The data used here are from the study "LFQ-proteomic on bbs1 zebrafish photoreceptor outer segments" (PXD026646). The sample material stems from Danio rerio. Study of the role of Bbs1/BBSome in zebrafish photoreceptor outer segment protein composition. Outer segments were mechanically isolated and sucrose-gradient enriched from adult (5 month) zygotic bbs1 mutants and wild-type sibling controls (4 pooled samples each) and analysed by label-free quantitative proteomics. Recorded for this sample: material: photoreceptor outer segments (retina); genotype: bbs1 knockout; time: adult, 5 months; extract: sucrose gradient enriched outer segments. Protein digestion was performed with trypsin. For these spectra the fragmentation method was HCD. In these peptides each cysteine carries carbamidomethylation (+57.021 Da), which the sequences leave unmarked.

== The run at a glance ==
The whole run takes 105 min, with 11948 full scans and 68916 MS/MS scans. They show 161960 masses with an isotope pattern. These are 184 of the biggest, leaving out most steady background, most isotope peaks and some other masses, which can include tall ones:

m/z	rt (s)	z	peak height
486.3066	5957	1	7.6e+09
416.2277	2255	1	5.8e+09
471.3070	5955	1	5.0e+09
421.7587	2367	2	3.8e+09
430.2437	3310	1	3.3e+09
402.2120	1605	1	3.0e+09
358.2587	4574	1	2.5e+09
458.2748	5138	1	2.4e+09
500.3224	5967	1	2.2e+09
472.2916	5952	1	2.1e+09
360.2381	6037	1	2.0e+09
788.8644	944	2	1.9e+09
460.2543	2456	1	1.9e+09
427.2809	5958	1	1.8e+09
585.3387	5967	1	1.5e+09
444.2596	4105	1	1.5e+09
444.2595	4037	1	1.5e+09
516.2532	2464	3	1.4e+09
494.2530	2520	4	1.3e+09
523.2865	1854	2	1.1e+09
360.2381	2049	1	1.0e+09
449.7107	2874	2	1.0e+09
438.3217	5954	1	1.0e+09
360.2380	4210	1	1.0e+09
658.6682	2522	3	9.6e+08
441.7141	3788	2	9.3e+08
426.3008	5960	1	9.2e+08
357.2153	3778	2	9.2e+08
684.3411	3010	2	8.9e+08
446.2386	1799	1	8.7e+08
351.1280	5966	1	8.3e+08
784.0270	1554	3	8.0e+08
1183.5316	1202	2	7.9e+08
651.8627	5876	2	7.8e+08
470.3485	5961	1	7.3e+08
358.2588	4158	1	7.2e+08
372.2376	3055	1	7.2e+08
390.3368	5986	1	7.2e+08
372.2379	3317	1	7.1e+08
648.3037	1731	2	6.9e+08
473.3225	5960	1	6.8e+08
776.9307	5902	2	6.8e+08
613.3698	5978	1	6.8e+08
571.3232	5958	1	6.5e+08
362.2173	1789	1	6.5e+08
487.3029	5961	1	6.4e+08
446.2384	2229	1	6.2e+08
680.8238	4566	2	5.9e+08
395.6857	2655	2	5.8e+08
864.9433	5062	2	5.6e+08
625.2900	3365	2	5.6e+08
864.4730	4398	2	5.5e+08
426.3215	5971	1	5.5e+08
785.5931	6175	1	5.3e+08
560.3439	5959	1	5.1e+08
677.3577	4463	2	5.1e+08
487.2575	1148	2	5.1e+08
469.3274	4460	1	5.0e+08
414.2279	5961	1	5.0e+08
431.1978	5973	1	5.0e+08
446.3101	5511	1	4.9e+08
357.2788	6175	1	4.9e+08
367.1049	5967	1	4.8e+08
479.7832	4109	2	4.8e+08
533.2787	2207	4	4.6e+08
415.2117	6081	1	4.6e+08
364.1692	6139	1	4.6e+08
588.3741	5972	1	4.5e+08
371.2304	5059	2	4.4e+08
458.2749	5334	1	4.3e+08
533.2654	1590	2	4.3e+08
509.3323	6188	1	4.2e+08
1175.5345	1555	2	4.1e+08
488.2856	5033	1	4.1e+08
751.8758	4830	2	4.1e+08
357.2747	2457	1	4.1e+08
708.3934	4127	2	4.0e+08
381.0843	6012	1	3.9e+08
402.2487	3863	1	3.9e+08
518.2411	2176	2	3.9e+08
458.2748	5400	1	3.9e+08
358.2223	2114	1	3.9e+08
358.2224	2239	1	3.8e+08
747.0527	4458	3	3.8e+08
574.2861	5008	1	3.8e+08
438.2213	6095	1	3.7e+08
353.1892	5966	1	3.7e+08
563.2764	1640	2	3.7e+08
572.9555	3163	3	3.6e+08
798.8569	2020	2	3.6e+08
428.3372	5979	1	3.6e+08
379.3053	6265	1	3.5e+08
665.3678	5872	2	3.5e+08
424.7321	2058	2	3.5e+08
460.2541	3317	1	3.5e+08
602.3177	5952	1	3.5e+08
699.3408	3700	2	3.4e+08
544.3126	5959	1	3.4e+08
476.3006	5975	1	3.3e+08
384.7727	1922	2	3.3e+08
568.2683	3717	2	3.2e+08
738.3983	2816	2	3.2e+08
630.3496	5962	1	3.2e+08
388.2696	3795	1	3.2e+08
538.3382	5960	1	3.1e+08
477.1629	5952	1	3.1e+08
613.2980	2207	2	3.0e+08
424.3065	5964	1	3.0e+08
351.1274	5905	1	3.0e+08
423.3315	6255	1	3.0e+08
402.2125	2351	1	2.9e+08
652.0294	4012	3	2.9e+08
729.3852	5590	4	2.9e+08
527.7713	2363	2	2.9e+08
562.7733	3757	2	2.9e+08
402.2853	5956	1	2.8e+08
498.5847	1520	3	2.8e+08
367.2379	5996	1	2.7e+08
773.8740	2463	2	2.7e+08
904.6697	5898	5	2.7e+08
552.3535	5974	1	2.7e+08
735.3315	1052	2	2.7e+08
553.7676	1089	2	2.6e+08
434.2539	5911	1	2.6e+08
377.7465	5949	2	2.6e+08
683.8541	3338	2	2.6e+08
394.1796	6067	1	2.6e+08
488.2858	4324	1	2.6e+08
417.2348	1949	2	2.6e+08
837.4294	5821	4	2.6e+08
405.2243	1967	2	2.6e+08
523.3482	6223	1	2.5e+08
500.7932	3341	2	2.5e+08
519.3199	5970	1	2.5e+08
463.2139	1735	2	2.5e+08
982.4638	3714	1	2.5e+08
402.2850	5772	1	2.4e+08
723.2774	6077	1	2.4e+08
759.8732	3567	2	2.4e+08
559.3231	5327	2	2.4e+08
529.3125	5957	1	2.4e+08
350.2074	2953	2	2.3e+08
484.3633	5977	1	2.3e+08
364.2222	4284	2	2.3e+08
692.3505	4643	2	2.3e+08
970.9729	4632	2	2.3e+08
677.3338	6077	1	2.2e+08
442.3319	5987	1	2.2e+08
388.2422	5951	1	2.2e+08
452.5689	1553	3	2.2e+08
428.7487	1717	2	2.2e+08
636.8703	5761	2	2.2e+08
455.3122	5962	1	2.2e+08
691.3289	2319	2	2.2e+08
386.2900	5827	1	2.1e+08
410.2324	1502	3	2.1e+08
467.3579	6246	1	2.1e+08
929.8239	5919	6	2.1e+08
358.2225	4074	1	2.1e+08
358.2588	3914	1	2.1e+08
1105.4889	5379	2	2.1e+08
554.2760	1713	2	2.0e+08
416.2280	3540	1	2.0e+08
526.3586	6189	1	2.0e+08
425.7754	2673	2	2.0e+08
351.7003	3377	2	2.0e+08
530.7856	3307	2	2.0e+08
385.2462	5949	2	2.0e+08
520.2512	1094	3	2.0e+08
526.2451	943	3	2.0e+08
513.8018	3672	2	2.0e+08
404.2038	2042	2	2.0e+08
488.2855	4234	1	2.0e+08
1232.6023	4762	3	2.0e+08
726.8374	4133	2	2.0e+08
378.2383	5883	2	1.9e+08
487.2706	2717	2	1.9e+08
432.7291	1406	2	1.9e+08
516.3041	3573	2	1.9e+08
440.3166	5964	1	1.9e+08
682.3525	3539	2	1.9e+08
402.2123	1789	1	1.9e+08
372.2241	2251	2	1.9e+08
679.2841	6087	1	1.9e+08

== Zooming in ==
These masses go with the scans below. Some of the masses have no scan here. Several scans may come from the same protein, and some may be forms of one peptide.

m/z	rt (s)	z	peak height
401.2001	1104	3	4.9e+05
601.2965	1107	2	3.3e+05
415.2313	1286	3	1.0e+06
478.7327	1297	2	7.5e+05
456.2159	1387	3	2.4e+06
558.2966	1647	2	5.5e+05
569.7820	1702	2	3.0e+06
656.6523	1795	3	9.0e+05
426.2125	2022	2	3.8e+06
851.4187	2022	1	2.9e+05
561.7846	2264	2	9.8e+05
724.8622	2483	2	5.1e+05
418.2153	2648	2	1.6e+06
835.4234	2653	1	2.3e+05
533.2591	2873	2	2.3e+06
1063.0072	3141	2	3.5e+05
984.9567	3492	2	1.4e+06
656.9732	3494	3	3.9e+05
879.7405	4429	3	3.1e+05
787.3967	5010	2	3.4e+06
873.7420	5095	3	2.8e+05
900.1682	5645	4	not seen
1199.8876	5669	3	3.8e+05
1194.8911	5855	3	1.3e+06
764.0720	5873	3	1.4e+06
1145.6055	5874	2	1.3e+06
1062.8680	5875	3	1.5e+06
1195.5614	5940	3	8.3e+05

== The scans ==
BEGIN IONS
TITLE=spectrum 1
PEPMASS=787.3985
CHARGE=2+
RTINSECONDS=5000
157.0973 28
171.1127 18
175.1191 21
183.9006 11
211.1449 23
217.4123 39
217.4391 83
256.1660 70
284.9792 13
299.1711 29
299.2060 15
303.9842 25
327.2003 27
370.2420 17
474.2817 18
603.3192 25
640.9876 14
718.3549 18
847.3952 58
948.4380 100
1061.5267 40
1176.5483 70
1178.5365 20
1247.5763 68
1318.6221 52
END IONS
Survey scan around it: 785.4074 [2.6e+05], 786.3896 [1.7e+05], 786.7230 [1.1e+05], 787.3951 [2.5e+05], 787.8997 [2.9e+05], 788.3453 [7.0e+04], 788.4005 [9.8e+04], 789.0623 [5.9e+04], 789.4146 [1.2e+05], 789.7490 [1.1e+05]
Peak assignments: 948.4380 = y7 | 256.1660 = b3 | 1176.5483 = y9 | 1247.5763 = y10 | 847.3952 = y6 | 1318.6221 = y11 | 1061.5267 = y8 | 157.0973 = b2 | 327.2003 = b4 | 603.3192 = y4 | 175.1191 = y1 | 474.2817 = y3 | 718.3549 = y5 | 171.1127 = internal VA | 299.2060 = a4
Peptide candidates:
* GVVAADLTEDELWR (99%)
From: Sidoreflexin (sfxn1, Q6DC00)

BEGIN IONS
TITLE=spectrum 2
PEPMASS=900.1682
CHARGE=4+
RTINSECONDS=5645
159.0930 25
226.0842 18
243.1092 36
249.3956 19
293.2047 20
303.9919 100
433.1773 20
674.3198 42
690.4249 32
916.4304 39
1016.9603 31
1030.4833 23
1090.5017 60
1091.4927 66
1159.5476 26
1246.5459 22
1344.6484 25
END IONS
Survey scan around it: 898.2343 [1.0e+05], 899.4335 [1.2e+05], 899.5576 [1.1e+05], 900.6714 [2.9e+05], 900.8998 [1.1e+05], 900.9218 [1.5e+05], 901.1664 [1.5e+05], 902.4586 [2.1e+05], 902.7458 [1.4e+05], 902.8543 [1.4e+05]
Peak assignments: 1090.5017 = y20(2+) | 674.3198 = y6 | 916.4304 = b8 | 243.1092 = b2 | 1016.9603 = y19(2+) | 1159.5476 = y10 | 1030.4833 = y9 | 433.1773 = internal DM[Oxidation]AV | 226.0842 = b2-NH3
Peptide candidates:
* NQLQDM[Oxidation]AVSTGGTVFGDEAM[Oxidation]GLALEDIQAHDFGK (60%)
* something unlisted (40%)
From: 60 kDa heat shock protein, mitochondrial (hspd1, Q803B0), if the peptide is right

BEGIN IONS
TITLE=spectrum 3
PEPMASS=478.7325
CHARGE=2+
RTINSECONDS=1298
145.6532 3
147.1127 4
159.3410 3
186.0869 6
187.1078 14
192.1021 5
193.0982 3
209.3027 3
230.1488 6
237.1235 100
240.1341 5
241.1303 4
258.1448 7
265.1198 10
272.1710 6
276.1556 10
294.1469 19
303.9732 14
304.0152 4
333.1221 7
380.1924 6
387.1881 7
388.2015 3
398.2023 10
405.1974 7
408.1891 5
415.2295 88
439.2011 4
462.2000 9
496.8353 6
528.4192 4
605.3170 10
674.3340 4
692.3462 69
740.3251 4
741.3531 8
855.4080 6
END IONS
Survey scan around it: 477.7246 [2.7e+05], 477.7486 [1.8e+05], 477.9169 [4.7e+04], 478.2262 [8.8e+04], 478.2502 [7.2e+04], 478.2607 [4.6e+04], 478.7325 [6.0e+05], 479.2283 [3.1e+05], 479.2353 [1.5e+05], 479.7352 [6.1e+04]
Peak assignments: 237.1235 = a2 | 692.3462 = y6 | 265.1198 = b2 | 276.1556 = y2 | 605.3170 = y5 | 387.1881 = y3-H2O | 258.1448 = y2-H2O | 405.1974 = y3 | 855.4080 = y7 | 147.1127 = y1 | 674.3340 = y6-H2O
Peptide candidates:
* TYSSIEEK (99%)
From: a variant or close relative of Glutathione S-transferase, alpha tandem duplicate 1 isoform X1 (gsta.1, A0AC58H0S2)

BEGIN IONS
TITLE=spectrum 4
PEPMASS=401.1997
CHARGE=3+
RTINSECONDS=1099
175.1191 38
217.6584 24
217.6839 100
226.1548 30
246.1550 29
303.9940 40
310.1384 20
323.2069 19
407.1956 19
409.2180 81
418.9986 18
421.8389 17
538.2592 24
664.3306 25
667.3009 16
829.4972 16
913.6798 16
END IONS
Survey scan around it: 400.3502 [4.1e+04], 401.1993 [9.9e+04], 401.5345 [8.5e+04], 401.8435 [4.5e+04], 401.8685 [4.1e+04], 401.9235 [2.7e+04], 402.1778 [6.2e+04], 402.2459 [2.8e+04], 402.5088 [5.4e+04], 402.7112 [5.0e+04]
Peak assignments: 409.2180 = y3 | 175.1191 = y1 | 226.1548 = b2 | 246.1550 = y2 | 664.3306 = b6 | 538.2592 = y4 | 310.1384 = internal PPD | 323.2069 = b3 | 667.3009 = y5
Peptide candidates:
* KPPPDEEYAR (99%)
From: Glutathione S-transferase, alpha tandem duplicate 1 isoform X1 (gsta.1, A0AC58H0S2)

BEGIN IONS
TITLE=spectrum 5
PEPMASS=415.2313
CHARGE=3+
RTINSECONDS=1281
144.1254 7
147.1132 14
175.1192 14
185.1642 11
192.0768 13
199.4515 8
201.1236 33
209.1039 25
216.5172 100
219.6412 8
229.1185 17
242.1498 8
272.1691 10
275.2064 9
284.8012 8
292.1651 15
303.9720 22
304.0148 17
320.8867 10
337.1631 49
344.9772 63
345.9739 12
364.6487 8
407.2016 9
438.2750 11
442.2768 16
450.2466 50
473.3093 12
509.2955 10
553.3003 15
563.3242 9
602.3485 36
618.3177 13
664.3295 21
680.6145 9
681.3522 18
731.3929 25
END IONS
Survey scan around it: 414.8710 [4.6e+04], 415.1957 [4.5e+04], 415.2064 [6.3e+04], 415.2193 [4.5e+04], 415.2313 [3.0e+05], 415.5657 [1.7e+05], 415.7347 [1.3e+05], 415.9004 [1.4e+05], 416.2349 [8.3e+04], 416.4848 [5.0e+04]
Peak assignments: 450.2466 = b4 | 337.1631 = b3 | 209.1039 = b2 | 664.3295 = y5-NH3 | 681.3522 = y5 | 553.3003 = y4 | 147.1132 = y1 | 438.2750 = y3 | 509.2955 = y8-H2O(2+) | 275.2064 = y2 | 563.3242 = b5 | 219.6412 = y3(2+)
Peptide candidates:
* AHQIIQDYKK (99%)
From: Sidoreflexin (sfxn1, Q6DC00)

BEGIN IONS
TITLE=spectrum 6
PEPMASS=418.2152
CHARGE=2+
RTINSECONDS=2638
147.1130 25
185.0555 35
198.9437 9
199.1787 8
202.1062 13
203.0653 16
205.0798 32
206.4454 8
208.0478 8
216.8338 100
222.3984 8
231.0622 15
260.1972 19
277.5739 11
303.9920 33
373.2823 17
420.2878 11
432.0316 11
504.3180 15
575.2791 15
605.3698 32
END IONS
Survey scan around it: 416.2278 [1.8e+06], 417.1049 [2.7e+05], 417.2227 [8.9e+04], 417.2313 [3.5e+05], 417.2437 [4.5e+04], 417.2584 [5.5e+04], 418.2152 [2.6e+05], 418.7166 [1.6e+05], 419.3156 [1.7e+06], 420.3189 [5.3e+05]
Peak assignments: 605.3698 = y5 | 147.1130 = y1 | 260.1972 = y2 | 373.2823 = y3 | 203.0653 = a2 | 504.3180 = y4 | 231.0622 = b2
Peptide candidates:
* DDTMLLK (99%)
From: 60 kDa heat shock protein, mitochondrial (hspd1, Q803B0)

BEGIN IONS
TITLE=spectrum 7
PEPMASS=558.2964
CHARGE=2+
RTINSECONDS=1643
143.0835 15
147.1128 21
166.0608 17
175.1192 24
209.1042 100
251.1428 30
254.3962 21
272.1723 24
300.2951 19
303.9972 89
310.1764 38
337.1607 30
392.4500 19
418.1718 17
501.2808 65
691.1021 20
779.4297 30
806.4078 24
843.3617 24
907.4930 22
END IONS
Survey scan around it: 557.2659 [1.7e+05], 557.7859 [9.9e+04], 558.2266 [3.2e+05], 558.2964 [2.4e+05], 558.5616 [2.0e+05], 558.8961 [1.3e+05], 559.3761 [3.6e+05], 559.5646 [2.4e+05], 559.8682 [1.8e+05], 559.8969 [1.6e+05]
Relative to scan 5, the neutral mass is about 128.09 Da lighter. Shared peaks include scan 5's b2, b3 and y1. Moved by the same mass: that scan's y3 to 310.1764 (y2 here).
Peak assignments: 209.1042 = b2 | 310.1764 = y2 | 337.1607 = b3 | 779.4297 = y6 | 806.4078 = b7 | 907.4930 = y7 | 147.1128 = y1
Peptide candidates:
* AHQIIQDYK (99%)
From: Sidoreflexin (sfxn1, Q6DC00)

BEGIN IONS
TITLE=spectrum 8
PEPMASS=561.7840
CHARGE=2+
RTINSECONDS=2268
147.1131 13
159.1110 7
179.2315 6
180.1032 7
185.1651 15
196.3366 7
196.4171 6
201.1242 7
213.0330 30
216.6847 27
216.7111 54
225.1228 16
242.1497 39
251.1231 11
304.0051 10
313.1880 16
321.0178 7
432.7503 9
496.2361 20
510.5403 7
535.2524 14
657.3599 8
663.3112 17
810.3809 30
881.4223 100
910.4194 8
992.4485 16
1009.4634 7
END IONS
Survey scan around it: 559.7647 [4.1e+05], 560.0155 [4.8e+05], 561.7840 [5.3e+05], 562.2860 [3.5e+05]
Peak assignments: 881.4223 = y7 | 242.1497 = b2 | 810.3809 = y6 | 496.2361 = y8-H2O(2+) | 663.3112 = y5 | 225.1228 = b2-NH3 | 313.1880 = b3 | 992.4485 = y8-NH3 | 535.2524 = y4 | 147.1131 = y1 | 1009.4634 = y8
Peptide candidates:
* IQAFQEQMK (99%)
From: Glutathione S-transferase, alpha tandem duplicate 1 isoform X1 (gsta.1, A0AC58H0S2)

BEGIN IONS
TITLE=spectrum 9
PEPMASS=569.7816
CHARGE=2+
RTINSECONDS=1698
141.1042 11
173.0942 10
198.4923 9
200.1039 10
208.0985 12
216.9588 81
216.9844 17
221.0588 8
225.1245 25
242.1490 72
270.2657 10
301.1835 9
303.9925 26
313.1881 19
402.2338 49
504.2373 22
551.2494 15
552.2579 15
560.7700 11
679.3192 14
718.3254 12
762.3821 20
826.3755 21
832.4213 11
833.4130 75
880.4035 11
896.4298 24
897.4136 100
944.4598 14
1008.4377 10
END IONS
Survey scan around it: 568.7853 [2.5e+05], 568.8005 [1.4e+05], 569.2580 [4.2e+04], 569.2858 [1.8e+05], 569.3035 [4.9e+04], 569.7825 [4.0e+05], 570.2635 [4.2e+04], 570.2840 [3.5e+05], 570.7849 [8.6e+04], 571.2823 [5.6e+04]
Compared with scan 8, the neutral mass is about 16.00 Da heavier. Shared peaks include that scan's b2 and b3. Shifted by that mass: scan 8's y4 to 551.2494, y6 to 826.3755, y7 to 897.4136.
Peak assignments: 897.4136 = y7 | 833.4130 = y7-CH4SO | 242.1490 = b2 | 225.1245 = b2-NH3 | 504.2373 = y8-H2O(2+) | 826.3755 = y6 | 762.3821 = y6-CH4SO | 313.1881 = b3 | 551.2494 = y4 | 560.7700 = parent-H2O(2+) | 1008.4377 = y8-NH3 | 200.1039 = internal QA
Peptide candidates:
* IQAFQEQM[Oxidation]K (99%)
From: Glutathione S-transferase, alpha tandem duplicate 1 isoform X1 (gsta.1, A0AC58H0S2)

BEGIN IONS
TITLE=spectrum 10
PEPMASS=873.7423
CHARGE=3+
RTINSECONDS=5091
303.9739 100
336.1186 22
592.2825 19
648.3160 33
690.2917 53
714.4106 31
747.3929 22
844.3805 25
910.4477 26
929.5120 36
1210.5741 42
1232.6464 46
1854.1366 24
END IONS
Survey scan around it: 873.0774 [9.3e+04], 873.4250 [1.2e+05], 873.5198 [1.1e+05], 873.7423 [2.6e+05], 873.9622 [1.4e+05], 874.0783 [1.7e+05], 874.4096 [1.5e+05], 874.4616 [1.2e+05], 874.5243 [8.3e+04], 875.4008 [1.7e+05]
Peak assignments: 1210.5741 = y10 | 929.5120 = b9 | 648.3160 = y5 | 910.4477 = y7 | 747.3929 = y6
Peptide candidates:
* ILQSSTEIGYDAMNGEYVNMVER (60%)
* something unlisted (40%)
From: 60 kDa heat shock protein, mitochondrial (hspd1, Q803B0), if the peptide is right

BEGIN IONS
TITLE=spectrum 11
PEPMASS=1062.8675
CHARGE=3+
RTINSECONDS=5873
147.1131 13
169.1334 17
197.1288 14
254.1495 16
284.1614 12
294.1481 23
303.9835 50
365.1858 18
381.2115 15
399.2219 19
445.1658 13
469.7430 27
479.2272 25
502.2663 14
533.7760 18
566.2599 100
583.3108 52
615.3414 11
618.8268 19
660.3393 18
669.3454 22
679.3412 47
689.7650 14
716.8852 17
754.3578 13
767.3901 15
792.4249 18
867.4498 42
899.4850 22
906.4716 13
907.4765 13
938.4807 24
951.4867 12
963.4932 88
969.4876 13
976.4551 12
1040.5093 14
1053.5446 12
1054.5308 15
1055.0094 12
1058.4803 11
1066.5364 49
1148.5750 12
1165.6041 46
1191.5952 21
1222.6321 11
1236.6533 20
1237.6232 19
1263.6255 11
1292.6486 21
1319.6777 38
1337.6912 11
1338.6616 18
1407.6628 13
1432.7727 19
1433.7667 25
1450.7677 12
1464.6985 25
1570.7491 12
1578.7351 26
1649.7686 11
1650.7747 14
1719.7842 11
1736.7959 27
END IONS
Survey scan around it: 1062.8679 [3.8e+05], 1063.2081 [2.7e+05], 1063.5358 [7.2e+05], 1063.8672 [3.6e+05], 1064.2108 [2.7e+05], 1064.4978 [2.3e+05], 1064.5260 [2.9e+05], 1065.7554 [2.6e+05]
Peak assignments: 566.2599 = y5 | 963.4932 = y9 | 1066.5364 = b10 | 679.3412 = y6 | 1165.6041 = b11 | 867.4498 = b8 | 1319.6777 = b13-H2O | 1736.7959 = y17 | 1578.7351 = y15 | 1433.7667 = b14-NH3 | 1464.6985 = y14 | 479.2272 = y4 | 938.4807 = b9 | 294.1481 = y2 | 1191.5952 = y11 | 1292.6486 = y12 | 1236.6533 = b12 | 399.2219 = b4 | 1432.7727 = b14-H2O | 365.1858 = y3 | 792.4249 = y7 | 169.1334 = a2 | 381.2115 = b4-H2O | 1650.7747 = y16 13C | 197.1288 = b2 | 1407.6628 = y13 | 754.3578 = b7 | 907.4765 = y8 13C | 906.4716 = y8 | 147.1131 = y1 | 1148.5750 = b11-NH3 | 1450.7677 = b14 | 615.3414 = y6-CH4SO | 1719.7842 = y17-NH3 | 1337.6912 = b13 | 1649.7686 = y16
Peptide candidates:
* PVTTPEEIAQVATISANGDTEVGNIISNAM[Oxidation]K (99%)
From: 60 kDa heat shock protein, mitochondrial (hspd1, Q803B0)

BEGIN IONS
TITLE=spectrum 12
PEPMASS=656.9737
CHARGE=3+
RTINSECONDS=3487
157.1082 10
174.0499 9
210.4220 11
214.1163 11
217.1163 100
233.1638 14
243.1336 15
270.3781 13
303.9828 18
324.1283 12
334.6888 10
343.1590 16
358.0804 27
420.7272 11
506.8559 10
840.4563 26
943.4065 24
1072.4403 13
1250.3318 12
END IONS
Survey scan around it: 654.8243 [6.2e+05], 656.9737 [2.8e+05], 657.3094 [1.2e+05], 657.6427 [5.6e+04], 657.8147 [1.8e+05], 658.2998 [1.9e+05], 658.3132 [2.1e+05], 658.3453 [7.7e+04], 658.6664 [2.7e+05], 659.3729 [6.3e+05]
Peak assignments: 943.4065 = y8 | 343.1590 = b3 | 1072.4403 = y9 | 214.1163 = b2
Peptide candidates:
* VNEIAEQLESTNSDYEK (90%)
From: 60 kDa heat shock protein, mitochondrial (hspd1, Q803B0)

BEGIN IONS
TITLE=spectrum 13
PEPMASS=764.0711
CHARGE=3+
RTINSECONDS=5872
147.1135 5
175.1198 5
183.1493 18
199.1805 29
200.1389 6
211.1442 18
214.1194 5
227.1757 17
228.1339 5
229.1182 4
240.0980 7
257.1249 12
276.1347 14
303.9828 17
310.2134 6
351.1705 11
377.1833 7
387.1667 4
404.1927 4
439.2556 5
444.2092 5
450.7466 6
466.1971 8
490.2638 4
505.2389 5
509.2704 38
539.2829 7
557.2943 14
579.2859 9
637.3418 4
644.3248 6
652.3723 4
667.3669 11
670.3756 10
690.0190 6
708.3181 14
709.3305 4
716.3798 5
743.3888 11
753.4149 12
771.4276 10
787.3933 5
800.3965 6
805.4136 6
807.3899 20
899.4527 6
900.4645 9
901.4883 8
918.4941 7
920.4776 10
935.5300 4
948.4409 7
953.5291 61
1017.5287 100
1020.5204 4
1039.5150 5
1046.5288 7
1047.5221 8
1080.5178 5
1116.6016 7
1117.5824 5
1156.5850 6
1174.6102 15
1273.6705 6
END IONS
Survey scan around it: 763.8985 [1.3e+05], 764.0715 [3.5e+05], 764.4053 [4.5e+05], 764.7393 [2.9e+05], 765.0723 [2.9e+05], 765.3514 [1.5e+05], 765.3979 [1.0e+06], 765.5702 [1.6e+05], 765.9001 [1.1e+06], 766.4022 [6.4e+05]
Peak assignments: 1017.5287 = y9 | 953.5291 = y9-CH4SO | 509.2704 = y9(2+) | 199.1805 = a2 | 807.3899 = y7 | 211.1442 = internal PL | 183.1493 = internal PL-CO | 227.1757 = b2 | 1174.6102 = b11 | 708.3181 = y6 | 276.1347 = internal FQ | 557.2943 = b6 | 257.1249 = internal QQ | 753.4149 = b8-H2O | 667.3669 = internal PLVEID | 351.1705 = y3 | 920.4776 = y8 | 771.4276 = b8 | 670.3756 = b7 | 579.2859 = y5 | 466.1971 = y4 | 539.2829 = b6-H2O | 1116.6016 = y10 | 918.4941 = b9 | 377.1833 = internal TFQ | 644.3248 = y6-CH4SO | 1156.5850 = b11-H2O | 200.1389 = internal QV-CO | 310.2134 = internal VPL | 1273.6705 = b12 | 505.2389 = internal TFQQ | 439.2556 = internal PLVE | 147.1135 = y1 | 228.1339 = internal QV | 404.1927 = y7(2+) | 490.2638 = internal LTFQ | 652.3723 = b7-H2O | 229.1182 = internal VE
Peptide candidates:
* LLSDGALTFQQVPLVEIDGM[Oxidation]K (99%)
From: Glutathione S-transferase, alpha tandem duplicate 1 isoform X1 (gsta.1, A0AC58H0S2)

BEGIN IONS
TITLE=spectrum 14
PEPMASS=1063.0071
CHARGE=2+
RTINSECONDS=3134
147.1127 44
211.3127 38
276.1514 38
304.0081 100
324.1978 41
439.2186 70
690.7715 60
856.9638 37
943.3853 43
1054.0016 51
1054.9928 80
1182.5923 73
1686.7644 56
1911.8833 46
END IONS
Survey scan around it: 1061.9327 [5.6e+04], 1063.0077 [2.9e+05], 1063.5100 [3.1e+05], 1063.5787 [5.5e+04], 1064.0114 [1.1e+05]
Peak assignments: 1182.5923 = b10 | 1686.7644 = b15 | 147.1127 = y1 | 943.3853 = y8 | 276.1514 = y2
Peptide candidates:
* RVNEIAEQLESTNSDYEK (60%)
* something unlisted (40%)
From: 60 kDa heat shock protein, mitochondrial (hspd1, Q803B0), if the peptide is right

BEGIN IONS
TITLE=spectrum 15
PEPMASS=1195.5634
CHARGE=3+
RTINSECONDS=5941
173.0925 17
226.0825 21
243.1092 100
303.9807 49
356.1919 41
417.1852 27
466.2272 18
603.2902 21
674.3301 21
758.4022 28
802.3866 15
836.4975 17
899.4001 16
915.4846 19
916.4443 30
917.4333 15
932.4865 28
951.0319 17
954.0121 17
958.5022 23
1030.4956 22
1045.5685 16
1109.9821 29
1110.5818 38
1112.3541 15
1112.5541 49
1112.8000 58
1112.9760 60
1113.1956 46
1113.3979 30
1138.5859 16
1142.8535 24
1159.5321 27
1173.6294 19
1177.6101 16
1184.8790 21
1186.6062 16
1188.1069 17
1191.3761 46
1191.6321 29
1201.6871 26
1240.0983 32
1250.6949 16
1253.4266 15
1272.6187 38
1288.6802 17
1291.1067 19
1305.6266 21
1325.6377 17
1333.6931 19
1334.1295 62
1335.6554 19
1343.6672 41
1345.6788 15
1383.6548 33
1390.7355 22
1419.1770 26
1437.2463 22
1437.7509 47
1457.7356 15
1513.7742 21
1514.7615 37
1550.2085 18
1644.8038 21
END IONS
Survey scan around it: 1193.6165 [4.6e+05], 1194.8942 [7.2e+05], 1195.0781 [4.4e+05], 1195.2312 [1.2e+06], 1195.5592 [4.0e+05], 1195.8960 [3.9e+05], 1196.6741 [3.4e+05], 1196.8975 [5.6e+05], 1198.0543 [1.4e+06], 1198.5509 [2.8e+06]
Peak assignments: 243.1092 = b2 | 1343.6672 = y12 | 356.1919 = b3 | 1272.6187 = y11 | 1159.5321 = y10 | 1030.4956 = y9 | 603.2902 = y5 | 674.3301 = y6 | 1513.7742 = y14 | 226.0825 = b2-NH3 | 1644.8038 = y15 | 915.4846 = y8 | 466.2272 = y4 | 1550.2085 = b30-NH3(2+) | 1325.6377 = y12-H2O | 899.4001 = b8-NH3 | 802.3866 = y7
Peptide candidates:
* NQLQDM[Oxidation]AVSTGGTVFGDEAMGLALEDIQAHDFGK selected as M+3 (85%)
* something unlisted (15%)
From: 60 kDa heat shock protein, mitochondrial (hspd1, Q803B0)

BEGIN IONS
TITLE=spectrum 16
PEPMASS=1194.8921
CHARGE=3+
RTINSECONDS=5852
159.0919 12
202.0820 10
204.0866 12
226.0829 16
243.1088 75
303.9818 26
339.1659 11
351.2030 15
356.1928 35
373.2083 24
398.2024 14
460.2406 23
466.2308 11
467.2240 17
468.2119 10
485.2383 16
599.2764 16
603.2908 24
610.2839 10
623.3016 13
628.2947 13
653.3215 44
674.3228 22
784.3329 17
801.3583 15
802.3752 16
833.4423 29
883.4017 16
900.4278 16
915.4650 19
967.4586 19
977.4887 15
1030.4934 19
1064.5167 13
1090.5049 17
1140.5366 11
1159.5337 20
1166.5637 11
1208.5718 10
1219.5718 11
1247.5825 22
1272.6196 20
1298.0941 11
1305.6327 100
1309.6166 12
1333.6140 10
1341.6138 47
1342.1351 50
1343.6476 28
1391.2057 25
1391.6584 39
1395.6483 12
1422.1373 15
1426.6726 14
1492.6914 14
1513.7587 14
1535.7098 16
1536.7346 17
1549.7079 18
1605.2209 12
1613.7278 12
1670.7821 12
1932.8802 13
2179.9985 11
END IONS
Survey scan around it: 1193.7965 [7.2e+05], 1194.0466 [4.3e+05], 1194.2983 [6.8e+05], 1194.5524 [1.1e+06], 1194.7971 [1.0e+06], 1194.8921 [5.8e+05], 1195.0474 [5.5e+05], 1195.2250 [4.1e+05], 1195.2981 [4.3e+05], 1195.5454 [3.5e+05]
Peak assignments: 243.1088 = b2 | 1341.6138 = y26(2+) | 356.1928 = b3 | 1343.6476 = y12 | 603.2908 = y5 | 674.3228 = y6 | 1247.5825 = y24(2+) | 1272.6196 = y11 | 1159.5337 = y10 | 1030.4934 = y9 | 915.4650 = y8 | 1549.7079 = b15 | 1090.5049 = y20(2+) | 467.2240 = b4-NH3 | 784.3329 = b7-NH3 | 485.2383 = internal QLQD | 900.4278 = b8 | 599.2764 = b5 | 226.0829 = b2-NH3 | 802.3752 = y7 | 883.4017 = b8-NH3 | 351.2030 = y3 | 801.3583 = b7 | 1513.7587 = y14 | 1426.6726 = y28(2+) | 628.2947 = y11-NH3(2+) | 1605.2209 = y31-NH3(2+) | 1309.6166 = y26-CH4SO(2+) | 1613.7278 = y31(2+) | 466.2308 = y4 | 2179.9985 = y20 | 1298.0941 = y25(2+) | 339.1659 = b3-NH3
Peptide candidates:
* NQLQDMAVSTGGTVFGDEAM[Oxidation]GLALEDIQAHDFGK selected as M+1 (99%)
From: 60 kDa heat shock protein, mitochondrial (hspd1, Q803B0)

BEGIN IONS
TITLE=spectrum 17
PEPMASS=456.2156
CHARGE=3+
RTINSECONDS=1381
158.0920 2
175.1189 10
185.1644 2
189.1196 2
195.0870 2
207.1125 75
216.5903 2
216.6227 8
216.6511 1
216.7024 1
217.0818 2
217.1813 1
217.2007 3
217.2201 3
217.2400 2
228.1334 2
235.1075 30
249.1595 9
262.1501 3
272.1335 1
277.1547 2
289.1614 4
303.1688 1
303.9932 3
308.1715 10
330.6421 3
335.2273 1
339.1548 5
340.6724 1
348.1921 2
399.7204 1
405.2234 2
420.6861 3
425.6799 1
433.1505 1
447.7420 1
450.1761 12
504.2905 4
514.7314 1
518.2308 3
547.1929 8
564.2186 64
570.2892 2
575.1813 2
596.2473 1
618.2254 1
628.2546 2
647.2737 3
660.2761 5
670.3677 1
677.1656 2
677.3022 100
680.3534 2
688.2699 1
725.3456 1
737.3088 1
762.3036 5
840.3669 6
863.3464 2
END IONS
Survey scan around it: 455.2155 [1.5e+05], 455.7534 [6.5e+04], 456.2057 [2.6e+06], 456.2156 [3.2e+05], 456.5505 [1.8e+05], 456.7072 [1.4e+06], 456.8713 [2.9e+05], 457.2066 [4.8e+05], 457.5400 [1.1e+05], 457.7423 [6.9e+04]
Peak assignments: 308.1715 = b3 | 175.1189 = y1 | 762.3036 = y6 | 504.2905 = b5 | 289.1614 = y2 | 518.2308 = y4 | 647.2737 = y5 | 158.0920 = y1-NH3 | 195.0870 = b2 | 405.2234 = b4 | 863.3464 = y7 | 272.1335 = y2-NH3
Peptide candidates:
* HGIPVTDENDNR (90%)
From: Sidoreflexin (sfxn1, Q6DC00)
Another precursor seems to contribute: AYLNCDR (2+, m/z 456.21): 235.1075 = b2 | 348.1921 = b3 | 450.1761 = y3 | 564.2186 = y4 | 677.3022 = y5 | 840.3669 = y6

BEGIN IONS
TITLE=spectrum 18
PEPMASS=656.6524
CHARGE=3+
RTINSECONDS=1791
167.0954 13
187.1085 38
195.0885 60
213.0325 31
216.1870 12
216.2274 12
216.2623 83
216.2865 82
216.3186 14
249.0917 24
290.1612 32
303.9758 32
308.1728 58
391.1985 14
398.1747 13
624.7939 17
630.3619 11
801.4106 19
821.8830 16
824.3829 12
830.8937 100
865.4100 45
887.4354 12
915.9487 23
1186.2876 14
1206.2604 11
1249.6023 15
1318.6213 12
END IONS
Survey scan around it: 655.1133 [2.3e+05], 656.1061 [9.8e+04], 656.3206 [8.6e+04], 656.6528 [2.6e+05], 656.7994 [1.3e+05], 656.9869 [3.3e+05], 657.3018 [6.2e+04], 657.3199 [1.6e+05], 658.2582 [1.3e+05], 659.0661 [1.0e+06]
Peak assignments: 830.8937 = y15(2+) | 195.0885 = b2 | 308.1728 = b3 | 290.1612 = b3-H2O | 915.9487 = y17(2+) | 624.7939 = y11(2+) | 821.8830 = y15-H2O(2+) | 167.0954 = a2 | 887.4354 = y16(2+) | 824.3829 = b15(2+)
Peptide candidates:
* HGIPVTDENDNRLGESSK (90%)
From: Sidoreflexin (sfxn1, Q6DC00)

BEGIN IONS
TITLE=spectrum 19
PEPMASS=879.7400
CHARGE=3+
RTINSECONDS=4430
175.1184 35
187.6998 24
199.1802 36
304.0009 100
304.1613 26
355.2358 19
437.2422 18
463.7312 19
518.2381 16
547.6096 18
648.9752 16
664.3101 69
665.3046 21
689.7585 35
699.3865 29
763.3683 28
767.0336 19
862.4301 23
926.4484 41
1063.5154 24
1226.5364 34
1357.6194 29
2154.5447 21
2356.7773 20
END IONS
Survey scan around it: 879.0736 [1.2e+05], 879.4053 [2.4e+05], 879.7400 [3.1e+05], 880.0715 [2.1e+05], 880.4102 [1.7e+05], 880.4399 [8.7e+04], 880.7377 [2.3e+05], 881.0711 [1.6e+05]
Peak assignments: 664.3101 = y5 | 926.4484 = y7 | 199.1802 = a2 | 175.1184 = y1 | 1226.5364 = y10 | 763.3683 = y6 | 304.1613 = y2 | 463.7312 = y7(2+) | 355.2358 = b3
Peptide candidates:
* ILQSSTEIGYDAMNGEYVNM[Oxidation]VER selected as M+2 (90%)
From: 60 kDa heat shock protein, mitochondrial (hspd1, Q803B0)

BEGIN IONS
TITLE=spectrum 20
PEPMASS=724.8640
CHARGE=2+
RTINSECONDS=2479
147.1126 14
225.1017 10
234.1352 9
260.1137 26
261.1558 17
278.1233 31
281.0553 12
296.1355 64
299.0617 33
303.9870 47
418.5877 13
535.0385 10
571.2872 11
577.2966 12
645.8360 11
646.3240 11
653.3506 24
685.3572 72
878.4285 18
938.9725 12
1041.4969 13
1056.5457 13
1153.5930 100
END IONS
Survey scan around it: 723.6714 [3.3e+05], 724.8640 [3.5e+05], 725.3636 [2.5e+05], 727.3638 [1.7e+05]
Peak assignments: 1153.5930 = y10 | 296.1355 = b3 | 278.1233 = b3-H2O | 878.4285 = b9 | 261.1558 = y2 | 147.1126 = y1 | 1041.4969 = b10 | 1056.5457 = y9 | 577.2966 = y10(2+) | 645.8360 = y11(2+) | 571.2872 = y4
Peptide candidates:
* ASHPGVETVYFNK (99%)
From: Sidoreflexin (sfxn1, Q6DC00)

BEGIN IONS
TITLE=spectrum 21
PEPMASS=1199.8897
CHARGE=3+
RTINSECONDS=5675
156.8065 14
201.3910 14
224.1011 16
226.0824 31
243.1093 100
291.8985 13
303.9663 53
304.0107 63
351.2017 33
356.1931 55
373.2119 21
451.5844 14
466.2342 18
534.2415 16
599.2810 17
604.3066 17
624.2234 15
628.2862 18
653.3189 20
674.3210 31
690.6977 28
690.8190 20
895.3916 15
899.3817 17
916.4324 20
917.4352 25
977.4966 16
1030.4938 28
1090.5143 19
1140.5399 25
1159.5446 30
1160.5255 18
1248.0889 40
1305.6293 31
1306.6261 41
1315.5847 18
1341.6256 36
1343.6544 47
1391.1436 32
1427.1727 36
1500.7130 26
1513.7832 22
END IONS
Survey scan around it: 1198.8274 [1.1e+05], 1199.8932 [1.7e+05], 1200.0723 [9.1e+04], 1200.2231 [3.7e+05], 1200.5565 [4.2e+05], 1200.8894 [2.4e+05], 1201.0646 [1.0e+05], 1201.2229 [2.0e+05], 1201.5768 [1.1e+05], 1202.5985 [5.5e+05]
Peak assignments: 243.1093 = b2 | 356.1931 = b3 | 1343.6544 = y12 | 1341.6256 = y26(2+) | 351.2017 = y3 | 1391.1436 = y27(2+) | 226.0824 = b2-NH3 | 674.3210 = y6 | 1159.5446 = y10 | 1030.4938 = y9 | 1513.7832 = y14 | 916.4324 = b8 | 1090.5143 = y20(2+) | 466.2342 = y4 | 899.3817 = b8-NH3 | 599.2810 = b5
Peptide candidates:
* NQLQDM[Oxidation]AVSTGGTVFGDEAM[Oxidation]GLALEDIQAHDFGK (90%)
From: 60 kDa heat shock protein, mitochondrial (hspd1, Q803B0)

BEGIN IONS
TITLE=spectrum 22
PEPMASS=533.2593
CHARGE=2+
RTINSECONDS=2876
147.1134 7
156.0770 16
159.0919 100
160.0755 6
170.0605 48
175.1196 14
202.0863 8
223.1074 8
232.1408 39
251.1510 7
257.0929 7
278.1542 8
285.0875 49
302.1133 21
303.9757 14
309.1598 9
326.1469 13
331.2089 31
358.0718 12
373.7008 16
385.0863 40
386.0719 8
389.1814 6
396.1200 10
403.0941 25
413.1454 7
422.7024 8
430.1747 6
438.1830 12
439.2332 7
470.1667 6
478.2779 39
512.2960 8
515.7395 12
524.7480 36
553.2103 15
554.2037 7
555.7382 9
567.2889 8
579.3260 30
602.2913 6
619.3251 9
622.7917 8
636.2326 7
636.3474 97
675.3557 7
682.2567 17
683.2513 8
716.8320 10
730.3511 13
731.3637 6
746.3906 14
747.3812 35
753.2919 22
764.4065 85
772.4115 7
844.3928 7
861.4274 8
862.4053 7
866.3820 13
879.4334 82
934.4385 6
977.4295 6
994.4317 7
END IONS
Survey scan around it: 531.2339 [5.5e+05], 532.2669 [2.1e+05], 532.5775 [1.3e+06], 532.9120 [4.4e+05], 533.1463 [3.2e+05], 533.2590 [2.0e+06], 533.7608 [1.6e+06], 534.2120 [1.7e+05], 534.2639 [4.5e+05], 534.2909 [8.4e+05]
Peak assignments: 159.0919 = immonium W | 636.3474 = y6 | 764.4065 = y7 | 879.4334 = y8 | 478.2779 = y4 | 232.1408 = y2 | 524.7480 = parent-NH3(2+) | 747.3812 = y7-NH3 | 331.2089 = y3 | 579.3260 = y5 | 302.1133 = b2 | 373.7008 = y7-H2O(2+) | 746.3906 = y7-H2O | 175.1196 = y1 | 619.3251 = y6-NH3 | 861.4274 = y8-H2O | 862.4053 = y8-NH3 | 413.1454 = b3-NH3 | 430.1747 = b3 | 470.1667 = b4-NH3
Peptide candidates:
* WDQGTFVGR (99%)
From: Sidoreflexin (sfxn1, Q6DC00)

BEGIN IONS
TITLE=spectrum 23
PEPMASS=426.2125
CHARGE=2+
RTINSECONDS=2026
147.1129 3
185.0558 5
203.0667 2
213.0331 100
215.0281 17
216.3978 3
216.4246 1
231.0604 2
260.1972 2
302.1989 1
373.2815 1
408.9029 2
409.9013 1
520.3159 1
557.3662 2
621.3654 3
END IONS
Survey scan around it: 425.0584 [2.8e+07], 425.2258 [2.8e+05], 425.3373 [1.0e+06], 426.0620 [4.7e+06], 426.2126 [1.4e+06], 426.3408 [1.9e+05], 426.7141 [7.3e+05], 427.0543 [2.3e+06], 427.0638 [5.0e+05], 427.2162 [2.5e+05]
Compared with scan 6, the neutral mass is about 15.99 Da heavier. Shared peaks include that scan's b2, y1, y2 and y3. Moved by the same mass: that scan's y4 to 520.3159, y5 to 621.3654.
Peak assignments: 621.3654 = y5 | 147.1129 = y1 | 203.0667 = a2 | 557.3662 = y5-CH4SO | 260.1972 = y2 | 231.0604 = b2 | 520.3159 = y4 | 373.2815 = y3
Peptide candidates:
* DDTM[Oxidation]LLK (90%)
From: 60 kDa heat shock protein, mitochondrial (hspd1, Q803B0)

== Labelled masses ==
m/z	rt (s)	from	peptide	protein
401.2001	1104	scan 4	KPPPDEEYAR	gsta.1
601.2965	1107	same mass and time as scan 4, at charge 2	KPPPDEEYAR	gsta.1
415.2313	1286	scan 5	AHQIIQDYKK	sfxn1
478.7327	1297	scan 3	TYSSIEEK	a variant or close relative of gsta.1
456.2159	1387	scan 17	HGIPVTDENDNR	sfxn1
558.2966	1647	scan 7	AHQIIQDYK	sfxn1
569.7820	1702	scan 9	IQAFQEQM[Oxidation]K	gsta.1
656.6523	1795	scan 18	HGIPVTDENDNRLGESSK	sfxn1
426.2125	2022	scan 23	DDTM[Oxidation]LLK	hspd1
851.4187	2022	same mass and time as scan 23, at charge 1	DDTM[Oxidation]LLK	hspd1
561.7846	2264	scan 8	IQAFQEQMK	gsta.1
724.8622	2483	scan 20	ASHPGVETVYFNK	sfxn1
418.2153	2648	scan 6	DDTMLLK	hspd1
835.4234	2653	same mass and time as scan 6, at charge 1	DDTMLLK	hspd1
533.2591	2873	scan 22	WDQGTFVGR	sfxn1
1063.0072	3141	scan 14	RVNEIAEQLESTNSDYEK (uncertain)	hspd1, if the peptide is right
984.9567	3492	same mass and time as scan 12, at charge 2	VNEIAEQLESTNSDYEK	hspd1
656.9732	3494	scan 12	VNEIAEQLESTNSDYEK	hspd1
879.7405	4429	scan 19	ILQSSTEIGYDAMNGEYVNM[Oxidation]VER selected as M+2	hspd1
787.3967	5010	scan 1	GVVAADLTEDELWR	sfxn1
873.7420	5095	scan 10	ILQSSTEIGYDAMNGEYVNMVER (uncertain)	hspd1, if the peptide is right
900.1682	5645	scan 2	NQLQDM[Oxidation]AVSTGGTVFGDEAM[Oxidation]GLALEDIQAHDFGK (uncertain)	hspd1, if the peptide is right
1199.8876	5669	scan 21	NQLQDM[Oxidation]AVSTGGTVFGDEAM[Oxidation]GLALEDIQAHDFGK	hspd1
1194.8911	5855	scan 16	NQLQDMAVSTGGTVFGDEAM[Oxidation]GLALEDIQAHDFGK selected as M+1	hspd1
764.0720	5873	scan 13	LLSDGALTFQQVPLVEIDGM[Oxidation]K	gsta.1
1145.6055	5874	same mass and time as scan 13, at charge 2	LLSDGALTFQQVPLVEIDGM[Oxidation]K	gsta.1
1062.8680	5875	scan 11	PVTTPEEIAQVATISANGDTEVGNIISNAM[Oxidation]K	hspd1
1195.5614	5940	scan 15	NQLQDM[Oxidation]AVSTGGTVFGDEAMGLALEDIQAHDFGK selected as M+3	hspd1

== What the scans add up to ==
- Scans 1, 5, 7, 17, 18, 20 and 22: 7 peptides of Sidoreflexin (sfxn1, Q6DC00). These scans cover residues 16-24, 47-70, 203-220 and 308-320 of its 322 residues.
- Scans 3, 4, 8, 9 and 13: 4 peptides of Glutathione S-transferase, alpha tandem duplicate 1 isoform X1 (gsta.1, A0AC58H0S2) or of its close relatives.
- Scans 6, 11, 12, 15, 16, 19, 21 and 23: 5 peptides of 60 kDa heat shock protein, mitochondrial (hspd1, Q803B0). These scans cover residues 161-191, 311-344, 353-359, 371-387 and 494-516 of its 575 residues. Scans 2, 10 and 14 may belong here too.